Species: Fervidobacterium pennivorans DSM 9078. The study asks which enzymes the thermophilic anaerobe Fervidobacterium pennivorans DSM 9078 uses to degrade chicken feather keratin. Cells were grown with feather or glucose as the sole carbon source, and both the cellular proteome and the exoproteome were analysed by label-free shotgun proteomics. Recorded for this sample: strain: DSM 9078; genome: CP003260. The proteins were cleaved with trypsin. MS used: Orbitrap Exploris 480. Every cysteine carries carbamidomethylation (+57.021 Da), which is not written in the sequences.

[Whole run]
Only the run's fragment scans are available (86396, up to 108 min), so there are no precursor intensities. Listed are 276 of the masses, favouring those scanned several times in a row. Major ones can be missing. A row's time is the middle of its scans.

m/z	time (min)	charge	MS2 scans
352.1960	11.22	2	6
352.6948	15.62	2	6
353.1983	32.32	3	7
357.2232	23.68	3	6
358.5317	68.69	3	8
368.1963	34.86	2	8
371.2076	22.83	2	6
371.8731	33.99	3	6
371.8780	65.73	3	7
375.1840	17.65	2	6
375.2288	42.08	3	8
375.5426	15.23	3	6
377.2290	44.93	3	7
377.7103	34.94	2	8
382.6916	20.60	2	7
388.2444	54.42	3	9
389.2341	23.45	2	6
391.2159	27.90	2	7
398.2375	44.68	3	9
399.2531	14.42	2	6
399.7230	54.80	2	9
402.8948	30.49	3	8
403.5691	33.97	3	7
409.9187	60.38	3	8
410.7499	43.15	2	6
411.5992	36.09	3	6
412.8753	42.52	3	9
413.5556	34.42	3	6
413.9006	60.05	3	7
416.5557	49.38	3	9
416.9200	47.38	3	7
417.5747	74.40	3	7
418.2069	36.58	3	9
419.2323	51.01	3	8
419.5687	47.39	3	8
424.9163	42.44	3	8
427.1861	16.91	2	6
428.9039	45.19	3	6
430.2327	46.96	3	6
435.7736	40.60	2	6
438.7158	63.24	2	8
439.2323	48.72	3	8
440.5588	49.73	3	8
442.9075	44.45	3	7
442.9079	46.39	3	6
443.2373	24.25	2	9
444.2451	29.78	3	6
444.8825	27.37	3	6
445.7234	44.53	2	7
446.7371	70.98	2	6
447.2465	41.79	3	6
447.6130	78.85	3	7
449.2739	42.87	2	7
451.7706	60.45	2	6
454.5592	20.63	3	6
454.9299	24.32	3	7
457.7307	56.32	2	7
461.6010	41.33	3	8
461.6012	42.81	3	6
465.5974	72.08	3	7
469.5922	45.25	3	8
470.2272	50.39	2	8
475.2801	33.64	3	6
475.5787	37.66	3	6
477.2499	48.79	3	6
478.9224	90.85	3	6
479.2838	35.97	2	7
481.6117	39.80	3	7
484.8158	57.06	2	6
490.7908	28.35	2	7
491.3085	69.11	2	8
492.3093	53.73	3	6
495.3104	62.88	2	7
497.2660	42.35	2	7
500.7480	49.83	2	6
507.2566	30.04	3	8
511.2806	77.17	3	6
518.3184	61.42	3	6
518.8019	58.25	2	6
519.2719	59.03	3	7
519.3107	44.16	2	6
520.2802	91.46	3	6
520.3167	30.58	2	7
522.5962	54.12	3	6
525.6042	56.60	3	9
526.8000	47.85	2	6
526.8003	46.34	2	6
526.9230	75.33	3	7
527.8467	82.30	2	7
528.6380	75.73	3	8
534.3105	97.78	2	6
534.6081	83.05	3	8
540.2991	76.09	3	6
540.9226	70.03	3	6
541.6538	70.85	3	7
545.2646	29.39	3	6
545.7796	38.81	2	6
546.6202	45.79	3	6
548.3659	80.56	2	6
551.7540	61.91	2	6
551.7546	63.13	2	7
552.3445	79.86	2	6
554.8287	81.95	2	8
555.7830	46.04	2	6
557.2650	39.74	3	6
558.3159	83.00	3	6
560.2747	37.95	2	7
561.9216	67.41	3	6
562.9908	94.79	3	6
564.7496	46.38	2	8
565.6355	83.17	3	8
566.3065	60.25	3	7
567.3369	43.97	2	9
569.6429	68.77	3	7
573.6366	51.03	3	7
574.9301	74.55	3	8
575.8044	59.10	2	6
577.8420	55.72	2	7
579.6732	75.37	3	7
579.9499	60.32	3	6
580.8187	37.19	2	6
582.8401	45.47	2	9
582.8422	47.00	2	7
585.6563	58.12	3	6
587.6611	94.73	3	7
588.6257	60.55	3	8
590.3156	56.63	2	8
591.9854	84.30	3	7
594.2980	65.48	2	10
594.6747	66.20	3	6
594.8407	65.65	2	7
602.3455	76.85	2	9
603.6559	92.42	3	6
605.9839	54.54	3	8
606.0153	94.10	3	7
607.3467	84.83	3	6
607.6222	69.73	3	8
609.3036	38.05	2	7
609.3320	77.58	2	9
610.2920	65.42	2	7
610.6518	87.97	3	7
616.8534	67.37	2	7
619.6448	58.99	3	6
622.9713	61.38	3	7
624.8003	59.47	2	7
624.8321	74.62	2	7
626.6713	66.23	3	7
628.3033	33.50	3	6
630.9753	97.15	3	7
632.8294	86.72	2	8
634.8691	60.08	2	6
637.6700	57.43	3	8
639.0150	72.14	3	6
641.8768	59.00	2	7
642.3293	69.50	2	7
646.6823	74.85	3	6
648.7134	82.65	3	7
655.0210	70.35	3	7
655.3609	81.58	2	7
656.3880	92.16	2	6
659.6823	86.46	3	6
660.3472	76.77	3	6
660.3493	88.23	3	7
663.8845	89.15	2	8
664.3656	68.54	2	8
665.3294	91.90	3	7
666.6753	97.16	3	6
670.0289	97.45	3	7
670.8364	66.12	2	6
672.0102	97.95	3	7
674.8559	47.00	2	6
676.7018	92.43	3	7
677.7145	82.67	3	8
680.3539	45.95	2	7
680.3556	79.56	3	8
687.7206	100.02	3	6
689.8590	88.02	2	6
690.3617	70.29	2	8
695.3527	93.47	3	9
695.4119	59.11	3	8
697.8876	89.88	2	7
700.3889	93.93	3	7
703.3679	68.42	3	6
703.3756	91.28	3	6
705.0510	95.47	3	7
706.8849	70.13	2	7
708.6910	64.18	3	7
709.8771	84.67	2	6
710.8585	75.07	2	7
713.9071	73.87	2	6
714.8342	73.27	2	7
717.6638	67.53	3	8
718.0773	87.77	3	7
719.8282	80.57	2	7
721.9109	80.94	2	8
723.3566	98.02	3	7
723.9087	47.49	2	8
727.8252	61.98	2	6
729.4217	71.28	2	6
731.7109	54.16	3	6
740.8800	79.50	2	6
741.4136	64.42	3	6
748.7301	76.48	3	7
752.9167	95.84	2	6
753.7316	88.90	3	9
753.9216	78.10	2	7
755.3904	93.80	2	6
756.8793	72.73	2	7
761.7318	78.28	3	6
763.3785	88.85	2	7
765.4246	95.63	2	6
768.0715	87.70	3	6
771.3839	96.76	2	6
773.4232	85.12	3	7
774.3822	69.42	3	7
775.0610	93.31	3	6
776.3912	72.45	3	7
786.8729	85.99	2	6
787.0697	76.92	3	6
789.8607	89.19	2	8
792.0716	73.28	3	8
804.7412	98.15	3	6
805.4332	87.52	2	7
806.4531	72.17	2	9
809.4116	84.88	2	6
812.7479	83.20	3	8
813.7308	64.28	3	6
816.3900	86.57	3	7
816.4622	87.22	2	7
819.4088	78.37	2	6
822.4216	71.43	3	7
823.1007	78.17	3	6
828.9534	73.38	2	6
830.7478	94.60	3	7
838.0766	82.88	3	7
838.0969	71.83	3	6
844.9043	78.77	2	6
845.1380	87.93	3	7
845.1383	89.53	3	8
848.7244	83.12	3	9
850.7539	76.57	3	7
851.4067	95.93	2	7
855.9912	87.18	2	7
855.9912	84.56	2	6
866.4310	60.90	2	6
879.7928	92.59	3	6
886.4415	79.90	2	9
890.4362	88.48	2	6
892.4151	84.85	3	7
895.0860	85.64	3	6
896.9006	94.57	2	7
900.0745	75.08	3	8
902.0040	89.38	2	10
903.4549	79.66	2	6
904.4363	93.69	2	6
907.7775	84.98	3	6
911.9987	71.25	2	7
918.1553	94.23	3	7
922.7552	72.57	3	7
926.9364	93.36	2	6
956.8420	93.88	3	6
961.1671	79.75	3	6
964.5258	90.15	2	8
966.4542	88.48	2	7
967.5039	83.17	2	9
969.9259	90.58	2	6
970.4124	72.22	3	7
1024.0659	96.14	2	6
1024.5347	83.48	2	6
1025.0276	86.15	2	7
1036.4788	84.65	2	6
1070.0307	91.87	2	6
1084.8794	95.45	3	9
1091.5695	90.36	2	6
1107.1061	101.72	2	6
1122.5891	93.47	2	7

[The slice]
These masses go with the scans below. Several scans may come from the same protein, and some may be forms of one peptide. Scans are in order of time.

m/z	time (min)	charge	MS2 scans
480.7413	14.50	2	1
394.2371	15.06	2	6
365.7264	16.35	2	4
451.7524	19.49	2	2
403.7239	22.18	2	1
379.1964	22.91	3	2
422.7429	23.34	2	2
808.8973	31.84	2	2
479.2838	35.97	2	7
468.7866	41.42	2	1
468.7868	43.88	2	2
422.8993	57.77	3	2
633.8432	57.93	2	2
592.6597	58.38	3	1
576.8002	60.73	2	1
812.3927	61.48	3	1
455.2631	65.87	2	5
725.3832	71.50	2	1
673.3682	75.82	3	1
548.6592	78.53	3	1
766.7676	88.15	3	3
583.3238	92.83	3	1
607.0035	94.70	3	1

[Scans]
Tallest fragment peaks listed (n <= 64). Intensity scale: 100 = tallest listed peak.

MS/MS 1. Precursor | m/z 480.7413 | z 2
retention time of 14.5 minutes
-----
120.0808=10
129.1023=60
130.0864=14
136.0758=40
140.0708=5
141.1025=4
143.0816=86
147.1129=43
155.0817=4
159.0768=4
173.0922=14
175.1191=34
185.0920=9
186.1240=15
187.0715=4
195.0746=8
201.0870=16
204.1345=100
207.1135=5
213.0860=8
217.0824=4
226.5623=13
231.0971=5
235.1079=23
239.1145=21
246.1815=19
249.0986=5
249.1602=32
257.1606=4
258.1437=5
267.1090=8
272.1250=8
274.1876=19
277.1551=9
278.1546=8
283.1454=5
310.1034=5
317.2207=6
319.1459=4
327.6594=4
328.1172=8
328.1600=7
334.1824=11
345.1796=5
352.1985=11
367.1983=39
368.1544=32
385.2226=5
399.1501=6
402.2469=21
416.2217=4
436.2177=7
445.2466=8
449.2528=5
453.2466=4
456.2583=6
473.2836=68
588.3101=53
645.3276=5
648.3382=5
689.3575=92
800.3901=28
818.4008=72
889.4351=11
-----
Best match: AAETDAQVR - firm, 99%
Peaks accounted for:
689.3575,y6
143.0816,b2
818.4008,y7
473.2836,y4
588.3101,y5
175.1191,y1
800.3901,y7-H2O
402.2469,y3
274.1876,y2
201.0870,internal AE
173.0922,internal AE-CO
889.4351,y8
272.1250,b3
213.0860,internal ET-H2O
436.2177,y8-H2O++
456.2583,y4-NH3
385.2226,y3-NH3
231.0971,internal ET
345.1796,y6++
257.1606,y2-NH3
159.0768,internal DA-CO
187.0715,internal DA
217.0824,internal TD

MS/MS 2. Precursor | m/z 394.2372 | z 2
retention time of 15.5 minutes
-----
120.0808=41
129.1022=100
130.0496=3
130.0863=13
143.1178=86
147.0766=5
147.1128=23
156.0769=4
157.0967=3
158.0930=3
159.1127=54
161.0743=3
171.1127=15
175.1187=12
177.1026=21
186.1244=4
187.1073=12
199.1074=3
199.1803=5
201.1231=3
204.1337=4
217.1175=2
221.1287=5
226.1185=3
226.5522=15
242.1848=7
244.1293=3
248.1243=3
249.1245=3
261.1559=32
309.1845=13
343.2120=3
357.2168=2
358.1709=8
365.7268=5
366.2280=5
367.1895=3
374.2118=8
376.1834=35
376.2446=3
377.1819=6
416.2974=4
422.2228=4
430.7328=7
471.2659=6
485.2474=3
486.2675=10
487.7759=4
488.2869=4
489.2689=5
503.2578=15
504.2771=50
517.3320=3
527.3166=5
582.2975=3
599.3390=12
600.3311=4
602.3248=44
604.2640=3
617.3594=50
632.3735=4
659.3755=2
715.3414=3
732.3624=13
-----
Best match: GLIKDGGK - firm, 99%
Peaks accounted for:
129.1022,y1-H2O
143.1178,a2
617.3594,y6
504.2771,y5
376.1834,y4
261.1559,y3
147.1128,y1
171.1127,b2
130.0863,y1-NH3
309.1845,y6++
187.1073,y2-NH3
486.2675,y5-H2O
358.1709,y4-H2O
242.1848,internal IK
527.3166,b5
365.7268,y7++
204.1337,y2
186.1244,y2-H2O
600.3311,y6-NH3
244.1293,y3-NH3
357.2168,y7-NH3++

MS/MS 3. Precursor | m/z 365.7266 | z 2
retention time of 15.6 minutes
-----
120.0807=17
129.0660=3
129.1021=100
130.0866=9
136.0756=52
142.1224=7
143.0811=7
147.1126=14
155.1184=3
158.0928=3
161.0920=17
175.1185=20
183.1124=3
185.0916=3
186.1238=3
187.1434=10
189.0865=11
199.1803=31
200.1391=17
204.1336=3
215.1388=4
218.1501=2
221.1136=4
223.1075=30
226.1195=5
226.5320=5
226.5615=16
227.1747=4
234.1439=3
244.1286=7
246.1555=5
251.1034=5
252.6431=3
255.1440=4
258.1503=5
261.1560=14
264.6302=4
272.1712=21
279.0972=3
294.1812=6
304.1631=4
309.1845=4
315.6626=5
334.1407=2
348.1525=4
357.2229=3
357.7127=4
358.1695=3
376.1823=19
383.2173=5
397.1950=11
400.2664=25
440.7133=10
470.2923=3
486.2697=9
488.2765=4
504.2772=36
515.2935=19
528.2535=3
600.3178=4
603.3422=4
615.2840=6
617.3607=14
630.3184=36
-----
Compared with scan 2, the neutral mass is about 57.02 Da lighter. The peaks in common include scan 2's y1, y2, y3, y4, y5, y6 and y6++. Shifted by that mass: scan 2's b5 to 470.2923 (b4 here).
Best match: LIKDGGK - firm, 99%
Peaks accounted for:
129.1021,y1-H2O
504.2772,y5
199.1803,a2
376.1823,y4
261.1560,y3
147.1126,y1
617.3607,y6
130.0866,y1-NH3
486.2697,y5-H2O
244.1286,y3-NH3
309.1845,y6++
227.1747,b2
204.1336,y2
470.2923,b4
252.6431,y5++
186.1238,y2-H2O
358.1695,y4-H2O

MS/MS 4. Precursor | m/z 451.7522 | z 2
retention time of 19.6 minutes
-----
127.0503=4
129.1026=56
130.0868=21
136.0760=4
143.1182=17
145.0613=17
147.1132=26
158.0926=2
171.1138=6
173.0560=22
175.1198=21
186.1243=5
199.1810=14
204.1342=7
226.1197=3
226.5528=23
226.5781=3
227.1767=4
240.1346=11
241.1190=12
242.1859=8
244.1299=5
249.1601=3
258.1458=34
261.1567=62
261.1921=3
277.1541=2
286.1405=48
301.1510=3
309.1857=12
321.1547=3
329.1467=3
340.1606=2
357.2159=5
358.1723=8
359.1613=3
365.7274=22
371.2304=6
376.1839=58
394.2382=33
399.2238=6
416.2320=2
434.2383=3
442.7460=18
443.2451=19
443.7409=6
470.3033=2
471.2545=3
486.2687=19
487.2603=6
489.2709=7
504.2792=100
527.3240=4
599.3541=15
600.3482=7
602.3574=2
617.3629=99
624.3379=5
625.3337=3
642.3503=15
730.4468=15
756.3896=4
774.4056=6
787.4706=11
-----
Relative to scan 2, this peptide measures about 115.03 Da heavier. Recurring here: that scan's y1, y2, y3, y4, y5, y6, y6++ and y7++. Moved by the same mass: that scan's b2 to 286.1405 (b3 here), b5 to 642.3503 (b6 here).
Best match: N[Deamidated]GLIKDGGK - firm, 99%
Peaks accounted for:
504.2792,y5
617.3629,y6
261.1567,y3
376.1839,y4
129.1026,y1-H2O
286.1405,b3
258.1458,a3
394.2382,y8++
147.1132,y1
173.0560,b2
365.7274,y7++
130.0868,y1-NH3
486.2687,y5-H2O
443.2451,precursor-H2O++ iso1
442.7460,precursor-H2O++
145.0613,a2
143.1182,internal GL-CO
599.3541,y6-H2O
642.3503,b6
730.4468,y7
199.1810,internal LI-CO
309.1857,y6++
787.4706,y8
358.1723,y4-H2O
242.1859,internal IK
204.1342,y2
399.2238,b4
371.2304,a4
171.1138,internal GL
357.2159,y7-NH3++
624.3379,b6-H2O
244.1299,y3-NH3
186.1243,y2-H2O
756.3896,b8
527.3240,b5
227.1767,internal LI
359.1613,y4-NH3
301.1510,internal KDG

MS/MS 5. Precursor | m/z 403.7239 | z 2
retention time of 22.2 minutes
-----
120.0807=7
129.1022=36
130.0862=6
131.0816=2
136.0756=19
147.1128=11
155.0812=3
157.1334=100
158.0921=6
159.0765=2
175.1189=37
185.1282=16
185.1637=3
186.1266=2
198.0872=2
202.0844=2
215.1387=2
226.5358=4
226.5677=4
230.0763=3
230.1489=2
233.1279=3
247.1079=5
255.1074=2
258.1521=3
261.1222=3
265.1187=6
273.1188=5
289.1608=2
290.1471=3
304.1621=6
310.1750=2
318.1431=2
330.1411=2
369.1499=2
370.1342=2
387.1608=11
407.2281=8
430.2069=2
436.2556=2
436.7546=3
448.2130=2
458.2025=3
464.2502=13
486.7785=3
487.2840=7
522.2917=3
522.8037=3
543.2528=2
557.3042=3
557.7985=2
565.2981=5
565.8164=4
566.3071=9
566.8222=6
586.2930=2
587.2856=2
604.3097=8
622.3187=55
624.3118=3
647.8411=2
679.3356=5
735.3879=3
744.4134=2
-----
Best match: AIGTGPYK - firm, 99%
Peaks accounted for:
157.1334,a2
622.3187,y6
129.1022,y1-H2O
136.0756,imm. Y
185.1282,b2
464.2502,y4
147.1128,y1
604.3097,y6-H2O
407.2281,y3
130.0862,y1-NH3
565.2981,y5
155.0812,internal GP
261.1222,internal PY
233.1279,internal PY-CO
159.0765,internal GT
310.1750,y2
318.1431,internal GPY
131.0816,internal GT-CO

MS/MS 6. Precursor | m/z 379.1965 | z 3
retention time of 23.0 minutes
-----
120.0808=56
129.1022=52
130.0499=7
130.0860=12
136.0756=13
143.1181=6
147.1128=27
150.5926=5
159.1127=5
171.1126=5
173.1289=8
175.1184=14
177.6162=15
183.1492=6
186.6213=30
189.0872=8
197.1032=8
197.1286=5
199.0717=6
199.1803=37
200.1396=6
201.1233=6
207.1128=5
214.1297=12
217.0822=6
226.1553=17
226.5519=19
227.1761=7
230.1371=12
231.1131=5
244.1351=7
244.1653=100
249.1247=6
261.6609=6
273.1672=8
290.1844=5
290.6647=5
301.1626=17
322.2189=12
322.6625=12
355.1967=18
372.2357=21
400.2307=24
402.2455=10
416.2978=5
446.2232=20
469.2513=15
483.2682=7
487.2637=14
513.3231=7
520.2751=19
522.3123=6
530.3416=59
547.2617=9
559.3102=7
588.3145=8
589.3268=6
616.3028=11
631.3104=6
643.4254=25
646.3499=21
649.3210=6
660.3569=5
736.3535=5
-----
Best match: GRSVSEFEPK - firm, 99%
Peaks accounted for:
244.1653,y2
120.0808,imm. F
129.1022,y1-H2O
147.1128,y1
400.2307,b4
372.2357,a4
520.2751,y4
355.1967,y3-H2O
301.1626,b3
226.1553,y2-H2O
469.2513,b5-H2O
487.2637,b5
214.1297,b2
130.0860,y1-NH3
616.3028,b6
273.1672,a3
197.1032,b2-NH3
588.3145,a6
244.1351,b5++
649.3210,y5
631.3104,y5-H2O
736.3535,y6

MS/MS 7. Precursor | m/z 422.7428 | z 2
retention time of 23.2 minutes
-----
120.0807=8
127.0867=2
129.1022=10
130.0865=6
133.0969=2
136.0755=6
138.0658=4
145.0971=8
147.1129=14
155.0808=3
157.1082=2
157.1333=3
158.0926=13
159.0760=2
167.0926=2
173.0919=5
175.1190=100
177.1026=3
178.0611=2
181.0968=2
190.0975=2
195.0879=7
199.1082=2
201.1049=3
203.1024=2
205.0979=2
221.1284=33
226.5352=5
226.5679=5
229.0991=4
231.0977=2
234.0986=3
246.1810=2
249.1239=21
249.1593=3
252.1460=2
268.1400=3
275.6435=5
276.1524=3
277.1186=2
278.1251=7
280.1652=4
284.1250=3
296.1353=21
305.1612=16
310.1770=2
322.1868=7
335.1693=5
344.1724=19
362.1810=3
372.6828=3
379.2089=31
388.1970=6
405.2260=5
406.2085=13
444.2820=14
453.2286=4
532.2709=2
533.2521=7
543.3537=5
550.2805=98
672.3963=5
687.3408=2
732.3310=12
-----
Best match: ATEVPTVK - good, 85%
Peaks accounted for:
147.1129,y1
444.2820,y4
129.1022,y1-H2O
145.0971,a2
130.0865,y1-NH3
173.0919,b2
672.3963,y6
543.3537,y5
155.0808,b2-H2O
284.1250,b3-H2O
246.1810,y2

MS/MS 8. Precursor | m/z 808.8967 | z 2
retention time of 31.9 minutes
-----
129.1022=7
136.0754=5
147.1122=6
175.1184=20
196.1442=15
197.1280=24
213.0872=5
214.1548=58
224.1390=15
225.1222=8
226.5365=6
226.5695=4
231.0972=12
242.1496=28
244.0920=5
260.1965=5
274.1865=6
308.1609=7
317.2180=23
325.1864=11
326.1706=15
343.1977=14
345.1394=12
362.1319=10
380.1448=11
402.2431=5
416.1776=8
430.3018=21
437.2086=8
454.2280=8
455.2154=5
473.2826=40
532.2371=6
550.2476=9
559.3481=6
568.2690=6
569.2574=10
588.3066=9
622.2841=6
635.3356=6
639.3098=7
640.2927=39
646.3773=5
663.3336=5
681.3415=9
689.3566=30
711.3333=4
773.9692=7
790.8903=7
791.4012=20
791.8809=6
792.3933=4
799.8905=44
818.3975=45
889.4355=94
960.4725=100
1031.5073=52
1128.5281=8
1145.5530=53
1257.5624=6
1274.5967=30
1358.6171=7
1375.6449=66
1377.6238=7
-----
Relative to scan 1, the neutral mass is about 656.31 Da heavier. Recurring here: scan 1's y1, y2, y3, y4, y5, y6, y7 and y8.
Best match: QLTENAAAETDAQVR - firm, 99%
Peaks accounted for:
960.4725,y9
889.4355,y8
1375.6449,y13
214.1548,a2
1145.5530,y11
1031.5073,y10
818.3975,y7
799.8905,precursor-H2O++
473.2826,y4
640.2927,b6-NH3
689.3566,y6
1274.5967,y12
242.1496,b2
175.1184,y1
224.1390,b2-H2O
326.1706,b3-NH3
343.1977,b3
345.1394,internal TEN
231.0972,internal TE
325.1864,b3-H2O
569.2574,b5-NH3
588.3066,y5
416.1776,internal TENA
1128.5281,y11-NH3
225.1222,b2-NH3
454.2280,b4-H2O
1358.6171,y13-NH3
639.3098,b6-H2O
274.1865,y2
1257.5624,y12-NH3
568.2690,b5-H2O
244.0920,internal EN
455.2154,b4-NH3
402.2431,y3
213.0872,internal TE-H2O
711.3333,b7-NH3

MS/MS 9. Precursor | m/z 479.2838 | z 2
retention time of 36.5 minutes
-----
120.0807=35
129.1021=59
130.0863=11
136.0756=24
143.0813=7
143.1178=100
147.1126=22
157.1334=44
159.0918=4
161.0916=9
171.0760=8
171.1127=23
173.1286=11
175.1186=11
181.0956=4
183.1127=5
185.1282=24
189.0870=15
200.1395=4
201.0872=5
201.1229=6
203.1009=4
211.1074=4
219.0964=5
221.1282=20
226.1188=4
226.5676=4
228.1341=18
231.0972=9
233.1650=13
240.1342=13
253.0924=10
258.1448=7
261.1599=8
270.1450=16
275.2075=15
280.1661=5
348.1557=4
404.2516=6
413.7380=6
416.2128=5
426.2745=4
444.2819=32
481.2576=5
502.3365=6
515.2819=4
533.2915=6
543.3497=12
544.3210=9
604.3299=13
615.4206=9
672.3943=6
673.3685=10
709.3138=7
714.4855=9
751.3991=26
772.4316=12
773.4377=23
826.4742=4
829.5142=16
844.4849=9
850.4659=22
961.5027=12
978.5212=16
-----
Relative to scan 7, the neutral mass is about 113.08 Da heavier. Shared peaks include that scan's y1, y4, y5 and y6.
Best match: LATEVPTVK - firm, 99%
Peaks accounted for:
129.1021,y1-H2O
157.1334,a2
444.2819,y4
185.1282,b2
773.4377,y7
147.1126,y1
543.3497,y5
130.0863,y1-NH3
844.4849,y8
413.7380,y8-H2O++
672.3943,y6
826.4742,y8-H2O
426.2745,y4-H2O
Probable co-eluting peptide: AVSTVQVFAEEKK, charge 3, m/z 479.26; its peaks: b2 171.1127, b3 258.1448, y2 275.2075, y3 404.2516, y4 533.2915, y5 604.3299, y6 751.3991, y7 850.4659, y8 978.5212

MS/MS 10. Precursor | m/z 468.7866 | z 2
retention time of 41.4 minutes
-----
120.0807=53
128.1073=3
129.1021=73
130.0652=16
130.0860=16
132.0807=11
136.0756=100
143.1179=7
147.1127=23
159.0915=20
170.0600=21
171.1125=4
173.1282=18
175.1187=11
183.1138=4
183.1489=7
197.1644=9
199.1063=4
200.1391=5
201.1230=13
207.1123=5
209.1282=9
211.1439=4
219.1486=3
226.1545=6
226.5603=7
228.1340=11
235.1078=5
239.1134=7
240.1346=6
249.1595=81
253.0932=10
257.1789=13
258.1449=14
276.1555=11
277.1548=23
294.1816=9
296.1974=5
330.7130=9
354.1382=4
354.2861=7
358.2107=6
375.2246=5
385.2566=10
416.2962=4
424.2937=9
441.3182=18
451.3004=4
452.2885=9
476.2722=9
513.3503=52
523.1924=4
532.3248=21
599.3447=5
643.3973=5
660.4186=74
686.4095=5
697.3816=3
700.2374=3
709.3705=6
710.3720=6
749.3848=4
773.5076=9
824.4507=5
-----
Best match: YIFPIRK - firm, 98%
Peaks accounted for:
136.0756,imm. Y
249.1595,a2
660.4186,y5
129.1021,y1-H2O
120.0807,imm. F
513.3503,y4
147.1127,y1
277.1548,b2
130.0860,y1-NH3
257.1789,y4++
773.5076,y6
330.7130,y5++
183.1489,internal PI-CO
358.2107,internal IFP
643.3973,y5-NH3
211.1439,internal PI
416.2962,y3

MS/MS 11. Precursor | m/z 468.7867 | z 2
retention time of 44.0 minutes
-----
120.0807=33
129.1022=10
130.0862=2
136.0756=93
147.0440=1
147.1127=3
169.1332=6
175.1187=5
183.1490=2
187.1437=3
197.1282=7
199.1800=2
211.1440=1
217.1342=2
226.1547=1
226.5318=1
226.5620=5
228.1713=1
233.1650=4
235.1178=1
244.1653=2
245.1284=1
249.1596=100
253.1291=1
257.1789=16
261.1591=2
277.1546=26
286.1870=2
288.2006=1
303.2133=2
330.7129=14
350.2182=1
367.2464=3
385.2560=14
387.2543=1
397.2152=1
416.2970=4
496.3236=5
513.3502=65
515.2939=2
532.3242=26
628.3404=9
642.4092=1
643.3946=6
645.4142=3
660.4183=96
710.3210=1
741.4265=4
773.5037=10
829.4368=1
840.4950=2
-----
Same precursor as scan 10, but 3 min later. Recurring here: scan 10's b2, y1, y3, y4, y4++, y5, y5++ and y6.
Best match: YIFPIRK - firm, 99%
Peaks accounted for:
249.1596,a2
660.4183,y5
136.0756,imm. Y
513.3502,y4
120.0807,imm. F
277.1546,b2
257.1789,y4++
330.7129,y5++
129.1022,y1-H2O
773.5037,y6
643.3946,y5-NH3
496.3236,y4-NH3
233.1650,internal IF-CO
416.2970,y3
367.2464,internal PIR
147.1127,y1
217.1342,internal FP-CO
286.1870,y2-NH3
130.0862,y1-NH3
303.2133,y2
261.1591,internal IF
183.1490,internal PI-CO
245.1284,internal FP
211.1440,internal PI
387.2543,y6++

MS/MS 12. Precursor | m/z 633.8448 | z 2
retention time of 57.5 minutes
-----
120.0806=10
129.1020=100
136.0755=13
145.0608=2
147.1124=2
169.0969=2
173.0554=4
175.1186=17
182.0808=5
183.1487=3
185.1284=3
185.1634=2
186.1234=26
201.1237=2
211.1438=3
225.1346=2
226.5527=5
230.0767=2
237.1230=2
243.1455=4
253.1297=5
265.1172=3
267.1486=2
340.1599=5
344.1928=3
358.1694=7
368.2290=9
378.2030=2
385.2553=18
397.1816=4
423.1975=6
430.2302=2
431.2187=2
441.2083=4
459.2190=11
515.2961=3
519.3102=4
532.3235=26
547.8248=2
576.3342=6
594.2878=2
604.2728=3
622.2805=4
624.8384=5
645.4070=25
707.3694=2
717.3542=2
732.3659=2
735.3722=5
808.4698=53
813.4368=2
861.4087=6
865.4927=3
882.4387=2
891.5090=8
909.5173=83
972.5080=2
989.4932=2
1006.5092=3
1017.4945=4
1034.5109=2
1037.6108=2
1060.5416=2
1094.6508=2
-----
Best match: DGGKTYIFPIR - firm, 99%
Peaks accounted for:
909.5173,y7
808.4698,y6
186.1234,internal GK
532.3235,y4
645.4070,y5
385.2553,y3
175.1186,y1
136.0755,imm. Y
459.2190,b5
120.0806,imm. F
368.2290,y3-NH3
891.5090,y7-H2O
358.1694,b4
576.3342,y10++
340.1599,b4-H2O
735.3722,b7
624.8384,precursor-H2O++
173.0554,b2
243.1455,internal GGK
622.2805,b6
441.2083,b5-H2O
519.3102,y8++
515.2961,y4-NH3
344.1928,internal GGKT
604.2728,b6-H2O
211.1438,internal PI
265.1172,internal TY
183.1487,internal PI-CO
230.0767,b3
882.4387,b8
594.2878,a6
1037.6108,y8
378.2030,internal TYI
237.1230,internal TY-CO
707.3694,a7
717.3542,b7-H2O
145.0608,a2
547.8248,y9++

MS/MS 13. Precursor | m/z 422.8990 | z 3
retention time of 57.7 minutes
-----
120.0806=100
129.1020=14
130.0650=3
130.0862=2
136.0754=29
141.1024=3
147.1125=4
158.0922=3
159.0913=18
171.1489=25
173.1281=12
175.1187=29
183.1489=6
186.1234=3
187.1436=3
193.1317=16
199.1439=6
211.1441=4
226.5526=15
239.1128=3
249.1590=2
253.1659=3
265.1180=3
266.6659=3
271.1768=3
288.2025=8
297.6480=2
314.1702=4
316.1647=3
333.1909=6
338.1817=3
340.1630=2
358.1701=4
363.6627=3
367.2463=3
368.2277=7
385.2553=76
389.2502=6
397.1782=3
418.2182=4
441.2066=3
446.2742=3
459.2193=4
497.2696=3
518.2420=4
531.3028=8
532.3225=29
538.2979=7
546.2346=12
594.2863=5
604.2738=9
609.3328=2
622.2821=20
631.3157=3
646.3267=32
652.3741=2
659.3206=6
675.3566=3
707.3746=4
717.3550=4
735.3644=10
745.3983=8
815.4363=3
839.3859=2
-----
Same neutral mass as scan 12, at another charge and at about the same time. Shared peaks include that scan's b4, b5, b6, b7, y1, y3 and y4.
Best match: DGGKTYIFPIR - firm, 99%
Peaks accounted for:
120.0806,imm. F
385.2553,y3
136.0754,imm. Y
532.3225,y4
175.1187,y1
622.2821,b6
193.1317,y3++
735.3644,b7
604.2738,b6-H2O
288.2025,y2
368.2277,y3-NH3
183.1489,internal PI-CO
594.2863,a6
358.1701,b4
717.3550,b7-H2O
459.2193,b5
211.1441,internal PI
707.3746,a7
186.1234,internal GK
266.6659,y4++
367.2463,y3-H2O
158.0922,y1-NH3
441.2066,b5-H2O
265.1180,internal TY
271.1768,y2-NH3
340.1630,b4-H2O
Probable co-eluting peptide: VVDLWGR, charge 2, m/z 422.74; its peaks: b2 199.1439, b3 314.1702, y3 418.2182, y4 531.3028, y5 646.3267, y6 745.3983

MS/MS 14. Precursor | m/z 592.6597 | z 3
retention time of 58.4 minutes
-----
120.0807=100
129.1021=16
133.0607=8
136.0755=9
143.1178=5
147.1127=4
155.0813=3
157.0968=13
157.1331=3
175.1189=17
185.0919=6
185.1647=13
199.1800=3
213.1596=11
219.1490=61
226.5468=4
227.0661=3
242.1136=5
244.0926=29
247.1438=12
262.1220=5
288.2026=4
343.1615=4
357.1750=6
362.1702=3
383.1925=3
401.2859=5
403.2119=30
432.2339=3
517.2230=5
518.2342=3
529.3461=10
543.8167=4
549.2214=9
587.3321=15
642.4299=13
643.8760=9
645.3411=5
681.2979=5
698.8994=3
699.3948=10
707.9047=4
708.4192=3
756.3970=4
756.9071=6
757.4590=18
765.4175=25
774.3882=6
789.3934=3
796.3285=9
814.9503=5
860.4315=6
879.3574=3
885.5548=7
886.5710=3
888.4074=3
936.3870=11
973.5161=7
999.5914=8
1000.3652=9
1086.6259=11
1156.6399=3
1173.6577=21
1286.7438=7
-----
Best match: FVDQLSSNKDIQIIR - firm, 99%
Peaks accounted for:
120.0807,imm. F
219.1490,a2
244.0926,internal DQ
765.4175,y13++
1173.6577,y10
757.4590,y6
175.1189,y1
587.3321,y10++
642.4299,y5
247.1438,b2
1086.6259,y9
529.3461,y4
699.3948,y12-NH3++
643.8760,y11++
999.5914,y8
885.5548,y7
1286.7438,y11
357.1750,internal DQL
756.9071,y13-NH3++
814.9503,y14++
401.2859,y3
288.2026,y2
543.8167,y9++
343.1615,internal VDQ
707.9047,y12++
698.8994,y12-H2O++
362.1702,b3
1156.6399,y10-NH3

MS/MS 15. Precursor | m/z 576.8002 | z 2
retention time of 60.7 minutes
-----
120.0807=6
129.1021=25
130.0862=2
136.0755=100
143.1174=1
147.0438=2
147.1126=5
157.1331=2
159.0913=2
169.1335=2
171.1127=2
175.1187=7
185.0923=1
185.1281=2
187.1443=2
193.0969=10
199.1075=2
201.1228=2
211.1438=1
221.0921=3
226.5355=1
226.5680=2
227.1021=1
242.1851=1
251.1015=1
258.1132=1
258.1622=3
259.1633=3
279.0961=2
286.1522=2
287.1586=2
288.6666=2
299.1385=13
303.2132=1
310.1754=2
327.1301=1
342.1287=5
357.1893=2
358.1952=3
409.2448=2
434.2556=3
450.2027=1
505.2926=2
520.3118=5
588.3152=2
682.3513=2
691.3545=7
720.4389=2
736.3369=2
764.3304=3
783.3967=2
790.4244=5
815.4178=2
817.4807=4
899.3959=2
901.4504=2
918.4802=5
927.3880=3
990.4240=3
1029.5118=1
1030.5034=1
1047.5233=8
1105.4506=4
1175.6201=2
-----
Best match: GYDPSLPLYK - good, 85%
Peaks accounted for:
136.0755,imm. Y
129.1021,y1-H2O
193.0969,a2
147.1126,y1
520.3118,y4
817.4807,y7
221.0921,b2
130.0862,y1-NH3
409.2448,y7++
279.0961,internal YD
310.1754,y2
201.1228,internal SL
251.1015,internal YD-CO
211.1438,internal LP
185.0923,internal PS

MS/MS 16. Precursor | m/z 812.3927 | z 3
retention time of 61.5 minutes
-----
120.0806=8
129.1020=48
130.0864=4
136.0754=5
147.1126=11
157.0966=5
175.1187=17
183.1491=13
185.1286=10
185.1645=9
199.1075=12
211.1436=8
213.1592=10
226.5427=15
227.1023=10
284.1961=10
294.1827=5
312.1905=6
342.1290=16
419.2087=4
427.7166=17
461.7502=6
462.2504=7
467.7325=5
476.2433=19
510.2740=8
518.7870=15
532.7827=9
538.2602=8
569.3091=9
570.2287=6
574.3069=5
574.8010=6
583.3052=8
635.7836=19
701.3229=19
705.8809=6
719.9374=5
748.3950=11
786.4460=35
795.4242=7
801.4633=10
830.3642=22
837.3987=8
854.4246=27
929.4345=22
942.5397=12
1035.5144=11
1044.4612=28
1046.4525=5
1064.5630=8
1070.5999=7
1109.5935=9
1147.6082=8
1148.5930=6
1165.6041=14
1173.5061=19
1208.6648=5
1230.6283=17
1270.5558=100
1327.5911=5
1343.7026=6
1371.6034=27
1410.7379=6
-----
Best match: GVKFHNGNPLTPEDVEYSFER - firm, 99%
Peaks accounted for:
1270.5558,y10
129.1020,a2
1044.4612,y8
854.4246,b8
1371.6034,y11
830.3642,y6
929.4345,y7
635.7836,y10++
476.2433,b9++
1173.5061,y9
701.3229,y5
427.7166,b8++
175.1187,y1
342.1290,internal PED
1165.6041,b11
183.1491,internal PL-CO
199.1075,internal TP
227.1023,internal PE
532.7827,b10++
211.1436,internal PL
1147.6082,b11-H2O
583.3052,b11++
120.0806,imm. F
837.3987,b8-NH3
1064.5630,b10
538.2602,y4
1148.5930,b11-NH3
574.8010,b11-NH3++
312.1905,internal PLT
467.7325,b9-NH3++
157.0966,b2
294.1827,internal PLT-H2O
574.3069,b11-H2O++
136.0754,imm. Y

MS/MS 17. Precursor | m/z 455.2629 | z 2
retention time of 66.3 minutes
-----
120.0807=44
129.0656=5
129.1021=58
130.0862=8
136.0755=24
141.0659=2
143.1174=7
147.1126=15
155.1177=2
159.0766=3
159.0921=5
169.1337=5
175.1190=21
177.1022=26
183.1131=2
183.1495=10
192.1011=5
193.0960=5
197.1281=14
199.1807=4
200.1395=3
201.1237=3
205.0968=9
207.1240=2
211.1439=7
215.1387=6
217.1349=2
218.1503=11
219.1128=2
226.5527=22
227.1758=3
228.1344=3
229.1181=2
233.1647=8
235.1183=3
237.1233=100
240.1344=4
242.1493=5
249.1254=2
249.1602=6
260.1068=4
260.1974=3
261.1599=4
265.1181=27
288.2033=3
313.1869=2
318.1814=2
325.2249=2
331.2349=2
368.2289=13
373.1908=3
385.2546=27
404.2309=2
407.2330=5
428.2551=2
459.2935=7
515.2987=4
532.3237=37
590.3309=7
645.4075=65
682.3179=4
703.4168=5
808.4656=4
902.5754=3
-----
Compared with scan 12, this peptide measures about 357.16 Da lighter. The peaks in common include that scan's y1, y3, y4, y5 and y6. Moved by the same mass: that scan's b6 to 265.1181 (b2 here).
Best match: TYIFPIR - firm, 99%
Peaks accounted for:
237.1233,a2
645.4075,y5
120.0807,imm. F
532.3237,y4
265.1181,b2
385.2546,y3
136.0755,imm. Y
175.1190,y1
368.2289,y3-NH3
183.1495,internal PI-CO
233.1647,internal IF-CO
211.1439,internal PI
261.1599,internal IF
515.2987,y4-NH3
808.4656,y6
288.2033,y2
Probable co-eluting peptide: GFLMGALAK, charge 2, m/z 454.26; its peaks: y1 147.1126, b2 205.0968, y2 218.1503, b3 318.1814, y3 331.2349, y5 459.2935, y6 590.3309, y7 703.4168

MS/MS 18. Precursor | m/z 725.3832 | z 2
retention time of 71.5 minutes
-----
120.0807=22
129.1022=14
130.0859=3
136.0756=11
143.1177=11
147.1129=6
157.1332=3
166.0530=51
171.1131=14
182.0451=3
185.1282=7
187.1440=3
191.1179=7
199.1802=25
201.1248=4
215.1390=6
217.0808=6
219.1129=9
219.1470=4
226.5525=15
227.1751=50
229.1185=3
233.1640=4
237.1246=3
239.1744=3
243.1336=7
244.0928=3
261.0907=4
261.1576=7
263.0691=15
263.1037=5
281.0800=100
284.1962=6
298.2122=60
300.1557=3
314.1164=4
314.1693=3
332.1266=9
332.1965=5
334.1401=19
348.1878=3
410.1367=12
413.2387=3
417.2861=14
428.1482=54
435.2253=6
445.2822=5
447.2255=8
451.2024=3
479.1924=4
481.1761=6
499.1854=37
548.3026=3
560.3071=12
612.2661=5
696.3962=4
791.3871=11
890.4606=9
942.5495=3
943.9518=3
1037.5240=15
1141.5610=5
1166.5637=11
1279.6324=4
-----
Best match: VAIEFVDQLSSNK - firm, 99%
Peaks accounted for:
120.0807,imm. F
1037.5240,y9
129.1022,y1-H2O
171.1131,b2
560.3071,b5
1166.5637,y10
791.3871,y7
143.1177,a2
890.4606,y8
261.1576,y2
284.1962,b3
435.2253,y4
147.1129,y1
348.1878,y3
413.2387,b4
548.3026,y5
130.0859,y1-NH3

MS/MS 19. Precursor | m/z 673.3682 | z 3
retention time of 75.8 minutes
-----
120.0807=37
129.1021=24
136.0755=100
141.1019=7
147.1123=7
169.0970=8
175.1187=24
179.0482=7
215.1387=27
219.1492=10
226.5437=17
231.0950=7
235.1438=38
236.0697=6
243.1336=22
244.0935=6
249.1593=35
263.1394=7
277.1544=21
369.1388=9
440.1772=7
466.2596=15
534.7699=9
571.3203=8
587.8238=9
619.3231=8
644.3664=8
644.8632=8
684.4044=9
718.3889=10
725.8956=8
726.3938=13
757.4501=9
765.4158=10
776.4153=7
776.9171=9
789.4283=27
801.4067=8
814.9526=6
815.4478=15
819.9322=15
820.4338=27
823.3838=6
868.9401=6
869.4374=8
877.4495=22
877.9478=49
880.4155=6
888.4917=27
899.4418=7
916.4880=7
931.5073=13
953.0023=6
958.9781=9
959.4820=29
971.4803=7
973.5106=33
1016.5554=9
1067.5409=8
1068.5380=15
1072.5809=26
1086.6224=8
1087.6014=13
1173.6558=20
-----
Compared with scan 14, the neutral mass is about 242.13 Da heavier. Recurring here: scan 14's y1, y6, y9, y10, y13++ and y14++.
Best match: IEFVDQLSSNKDIQIIR - firm, 99%
Peaks accounted for:
120.0807,imm. F
888.4917,y15++
215.1387,a2
175.1187,y1
243.1336,b2
1173.6558,y10
765.4158,y13++
757.4501,y6
1086.6224,y9
814.9526,y14++
953.0023,y16++

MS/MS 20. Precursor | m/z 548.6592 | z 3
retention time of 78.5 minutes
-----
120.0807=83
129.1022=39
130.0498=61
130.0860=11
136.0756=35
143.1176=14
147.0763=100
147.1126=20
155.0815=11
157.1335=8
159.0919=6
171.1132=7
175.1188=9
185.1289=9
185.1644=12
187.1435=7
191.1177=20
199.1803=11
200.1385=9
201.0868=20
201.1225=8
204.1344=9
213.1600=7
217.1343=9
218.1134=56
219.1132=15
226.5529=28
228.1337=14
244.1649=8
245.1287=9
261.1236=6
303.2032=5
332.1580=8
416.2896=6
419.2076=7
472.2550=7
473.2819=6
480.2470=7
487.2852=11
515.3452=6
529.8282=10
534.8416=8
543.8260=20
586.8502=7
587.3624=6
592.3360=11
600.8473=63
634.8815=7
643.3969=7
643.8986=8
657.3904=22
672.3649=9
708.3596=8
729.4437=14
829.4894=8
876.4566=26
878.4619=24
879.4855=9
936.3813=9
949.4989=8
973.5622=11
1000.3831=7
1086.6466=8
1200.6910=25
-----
Best match: LKRPYAPFLNIIAQ - firm, 98%
Peaks accounted for:
147.0763,y1
120.0807,imm. F
600.8473,b10++
130.0498,y1-NH3
218.1134,y2
136.0756,imm. Y
1200.6910,b10
657.3904,b11++
543.8260,b9++
201.0868,y2-NH3
729.4437,b6
228.1337,internal LN
592.3360,b10-NH3++
487.2852,b8++
973.5622,b8
245.1287,internal PF
200.1385,internal LN-CO
185.1289,internal IA
217.1343,internal PF-CO
332.1580,internal PYA
1086.6466,b9
157.1335,internal IA-CO
472.2550,internal PFLN
261.1236,internal PY

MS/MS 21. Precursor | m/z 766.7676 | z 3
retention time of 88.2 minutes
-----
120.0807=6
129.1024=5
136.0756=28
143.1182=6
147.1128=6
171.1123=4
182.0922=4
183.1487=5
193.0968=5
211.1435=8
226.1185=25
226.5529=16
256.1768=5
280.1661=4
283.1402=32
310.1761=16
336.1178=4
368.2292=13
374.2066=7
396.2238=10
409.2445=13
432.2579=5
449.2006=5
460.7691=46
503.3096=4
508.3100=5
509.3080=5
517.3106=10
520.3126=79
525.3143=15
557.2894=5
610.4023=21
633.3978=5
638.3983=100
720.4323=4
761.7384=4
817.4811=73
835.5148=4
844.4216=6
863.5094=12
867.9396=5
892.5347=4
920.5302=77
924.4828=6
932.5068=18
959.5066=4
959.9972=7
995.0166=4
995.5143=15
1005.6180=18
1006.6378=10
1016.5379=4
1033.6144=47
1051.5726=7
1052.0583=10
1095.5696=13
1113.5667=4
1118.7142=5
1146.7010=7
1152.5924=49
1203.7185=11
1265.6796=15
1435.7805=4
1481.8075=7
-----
Compared with scan 15, this peptide measures about 1145.70 Da heavier. The peaks in common include that scan's y1, y2, y4, y7 and y7++.
Best match: RVPTALPQGLLGYDPSLPLYK - firm, 99%
Peaks accounted for:
638.3983,b6
520.3126,y4
920.5302,b9
817.4811,y7
1152.5924,y10
1033.6144,b10
460.7691,b9++
283.1402,internal PQG
136.0756,imm. Y
226.1185,internal PQ
610.4023,a6
1005.6180,a10
932.5068,y8
310.1761,y2
1265.6796,y11
525.3143,b5
368.2292,b7++
1095.5696,y9
409.2445,y7++
863.5094,b8
1203.7185,b12
396.2238,internal LPQG
517.3106,b10++
211.1435,internal LP
374.2066,internal PLY
1146.7010,b11
1481.8075,b14
147.1128,y1
120.0807,b2-NH3++
143.1182,internal GL-CO
509.3080,internal PQGLL
449.2006,internal LGYD
183.1487,internal LP-CO
129.1024,y1-H2O
633.3978,y5
508.3100,b10-H2O++
432.2579,b8++
256.1768,b2
720.4323,y6
892.5347,a9
835.5148,a8
336.1178,internal GYD
171.1123,internal GL
1435.7805,y13

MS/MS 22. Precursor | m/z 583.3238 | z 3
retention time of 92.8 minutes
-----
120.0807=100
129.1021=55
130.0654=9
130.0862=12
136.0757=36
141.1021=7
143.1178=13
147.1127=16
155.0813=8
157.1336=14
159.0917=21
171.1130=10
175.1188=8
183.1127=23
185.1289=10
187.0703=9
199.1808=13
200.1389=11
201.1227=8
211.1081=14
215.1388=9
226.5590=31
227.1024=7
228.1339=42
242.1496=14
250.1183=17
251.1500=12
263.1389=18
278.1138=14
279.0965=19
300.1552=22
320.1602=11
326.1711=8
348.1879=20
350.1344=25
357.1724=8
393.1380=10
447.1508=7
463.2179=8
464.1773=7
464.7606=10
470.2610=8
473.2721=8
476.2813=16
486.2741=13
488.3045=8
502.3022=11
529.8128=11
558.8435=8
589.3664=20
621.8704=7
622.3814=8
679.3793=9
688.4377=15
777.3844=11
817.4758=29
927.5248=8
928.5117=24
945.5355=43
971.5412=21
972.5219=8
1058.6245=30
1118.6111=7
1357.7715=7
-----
Best match: INYDALIQEVLKGSGK - firm, 99%
Peaks accounted for:
129.1021,y1-H2O
945.5355,y9
228.1339,b2
136.0757,imm. Y
1058.6245,y10
817.4758,y8
350.1344,internal YDA
928.5117,y9-NH3
300.1552,internal DAL
348.1879,y4
589.3664,y6
147.1127,y1
476.2813,y5
688.4377,y7
211.1081,b2-NH3
130.0862,y1-NH3
200.1389,a2
529.8128,y10++
464.7606,y9-NH3++
393.1380,internal NYD
927.5248,y9-H2O
470.2610,internal IQEV
463.2179,internal YDAL
473.2721,y9++
621.8704,y12++
1357.7715,y13
464.1773,internal NYDA

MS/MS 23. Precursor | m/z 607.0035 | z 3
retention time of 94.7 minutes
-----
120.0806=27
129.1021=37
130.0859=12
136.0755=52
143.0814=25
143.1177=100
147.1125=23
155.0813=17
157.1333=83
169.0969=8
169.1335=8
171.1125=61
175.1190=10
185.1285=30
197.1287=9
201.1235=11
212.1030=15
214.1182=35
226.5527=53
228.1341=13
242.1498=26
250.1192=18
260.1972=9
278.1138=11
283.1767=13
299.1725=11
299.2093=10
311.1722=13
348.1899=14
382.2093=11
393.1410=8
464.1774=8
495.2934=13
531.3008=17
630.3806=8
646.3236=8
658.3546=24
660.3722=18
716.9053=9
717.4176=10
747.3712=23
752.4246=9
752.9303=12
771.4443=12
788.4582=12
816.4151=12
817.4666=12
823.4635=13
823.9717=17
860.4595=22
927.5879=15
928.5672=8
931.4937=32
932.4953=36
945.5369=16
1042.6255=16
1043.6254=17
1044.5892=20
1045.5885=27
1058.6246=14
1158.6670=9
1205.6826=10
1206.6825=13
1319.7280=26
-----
Against scan 22, the neutral mass is about 71.04 Da heavier. Recurring here: that scan's y1, y4, y8, y9 and y10. Moved by the same mass: scan 22's b2 to 299.1725 (b3 here).
Best match: AINYDALIQEVLKGSGK - good, 90%
Peaks accounted for:
157.1333,a2
136.0755,imm. Y
129.1021,y1-H2O
185.1285,b2
147.1125,y1
945.5369,y9
348.1899,y4
1058.6246,y10
130.0859,y1-NH3
817.4666,y8
299.1725,b3
299.2093,internal LKG
464.1774,internal NYDA
393.1410,internal NYD

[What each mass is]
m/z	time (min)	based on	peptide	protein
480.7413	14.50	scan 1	AAETDAQVR	a variant or close relative of ABC-type dipeptide transport system, periplasmic component (H9UBI5)
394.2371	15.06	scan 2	GLIKDGGK	ABC-type dipeptide transport system, periplasmic component (H9UBI5)
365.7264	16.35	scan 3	LIKDGGK	ABC-type dipeptide transport system, periplasmic component (H9UBI5)
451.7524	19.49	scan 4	N[Deamidated]GLIKDGGK	ABC-type dipeptide transport system, periplasmic component (H9UBI5)
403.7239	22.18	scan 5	AIGTGPYK	a variant or close relative of ABC-type dipeptide transport system, periplasmic component (H9UBI5)
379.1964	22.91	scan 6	GRSVSEFEPK	ABC-type dipeptide transport system, periplasmic component (H9UBI5)
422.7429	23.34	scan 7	ATEVPTVK	ABC-type dipeptide transport system, periplasmic component (H9UBI5)
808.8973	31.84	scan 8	QLTENAAAETDAQVR	a variant or close relative of ABC-type dipeptide transport system, periplasmic component (H9UBI5)
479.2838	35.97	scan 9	LATEVPTVK	ABC-type dipeptide transport system, periplasmic component (H9UBI5)
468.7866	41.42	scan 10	YIFPIRK	ABC-type dipeptide transport system, periplasmic component (H9UBI5)
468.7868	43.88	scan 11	YIFPIRK	ABC-type dipeptide transport system, periplasmic component (H9UBI5)
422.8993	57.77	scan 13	DGGKTYIFPIR	ABC-type dipeptide transport system, periplasmic component (H9UBI5)
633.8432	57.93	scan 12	DGGKTYIFPIR	ABC-type dipeptide transport system, periplasmic component (H9UBI5)
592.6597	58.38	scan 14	FVDQLSSNKDIQIIR	a variant or close relative of ABC-type dipeptide transport system, periplasmic component (H9UBI5)
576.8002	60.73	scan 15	GYDPSLPLYK	a variant or close relative of ABC-type dipeptide transport system, periplasmic component (H9UBI5)
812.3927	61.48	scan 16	GVKFHNGNPLTPEDVEYSFER	ABC-type dipeptide transport system, periplasmic component (H9UBI5)
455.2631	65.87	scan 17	TYIFPIR	ABC-type dipeptide transport system, periplasmic component (H9UBI5)
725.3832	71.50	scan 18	VAIEFVDQLSSNK	a variant or close relative of ABC-type dipeptide transport system, periplasmic component (H9UBI5)
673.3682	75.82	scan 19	IEFVDQLSSNKDIQIIR	a variant or close relative of ABC-type dipeptide transport system, periplasmic component (H9UBI5)
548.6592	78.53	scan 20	LKRPYAPFLNIIAQ	a variant or close relative of ABC-type dipeptide transport system, periplasmic component (H9UBI5)
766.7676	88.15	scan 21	RVPTALPQGLLGYDPSLPLYK	a variant or close relative of ABC-type dipeptide transport system, periplasmic component (H9UBI5)
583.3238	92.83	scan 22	INYDALIQEVLKGSGK	a variant or close relative of ABC-type dipeptide transport system, periplasmic component (H9UBI5)
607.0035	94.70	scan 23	AINYDALIQEVLKGSGK	a variant or close relative of ABC-type dipeptide transport system, periplasmic component (H9UBI5)

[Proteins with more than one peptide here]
- Scans 1, 2, 3, 4, 5, 6, 7, 8, 9, 10, 11, 12, 13, 14, 15, 16, 17, 18, 19, 20, 21, 22 and 23: 21 peptides of ABC-type dipeptide transport system, periplasmic component (Ferpe_0761, H9UBI5) or of its close relatives.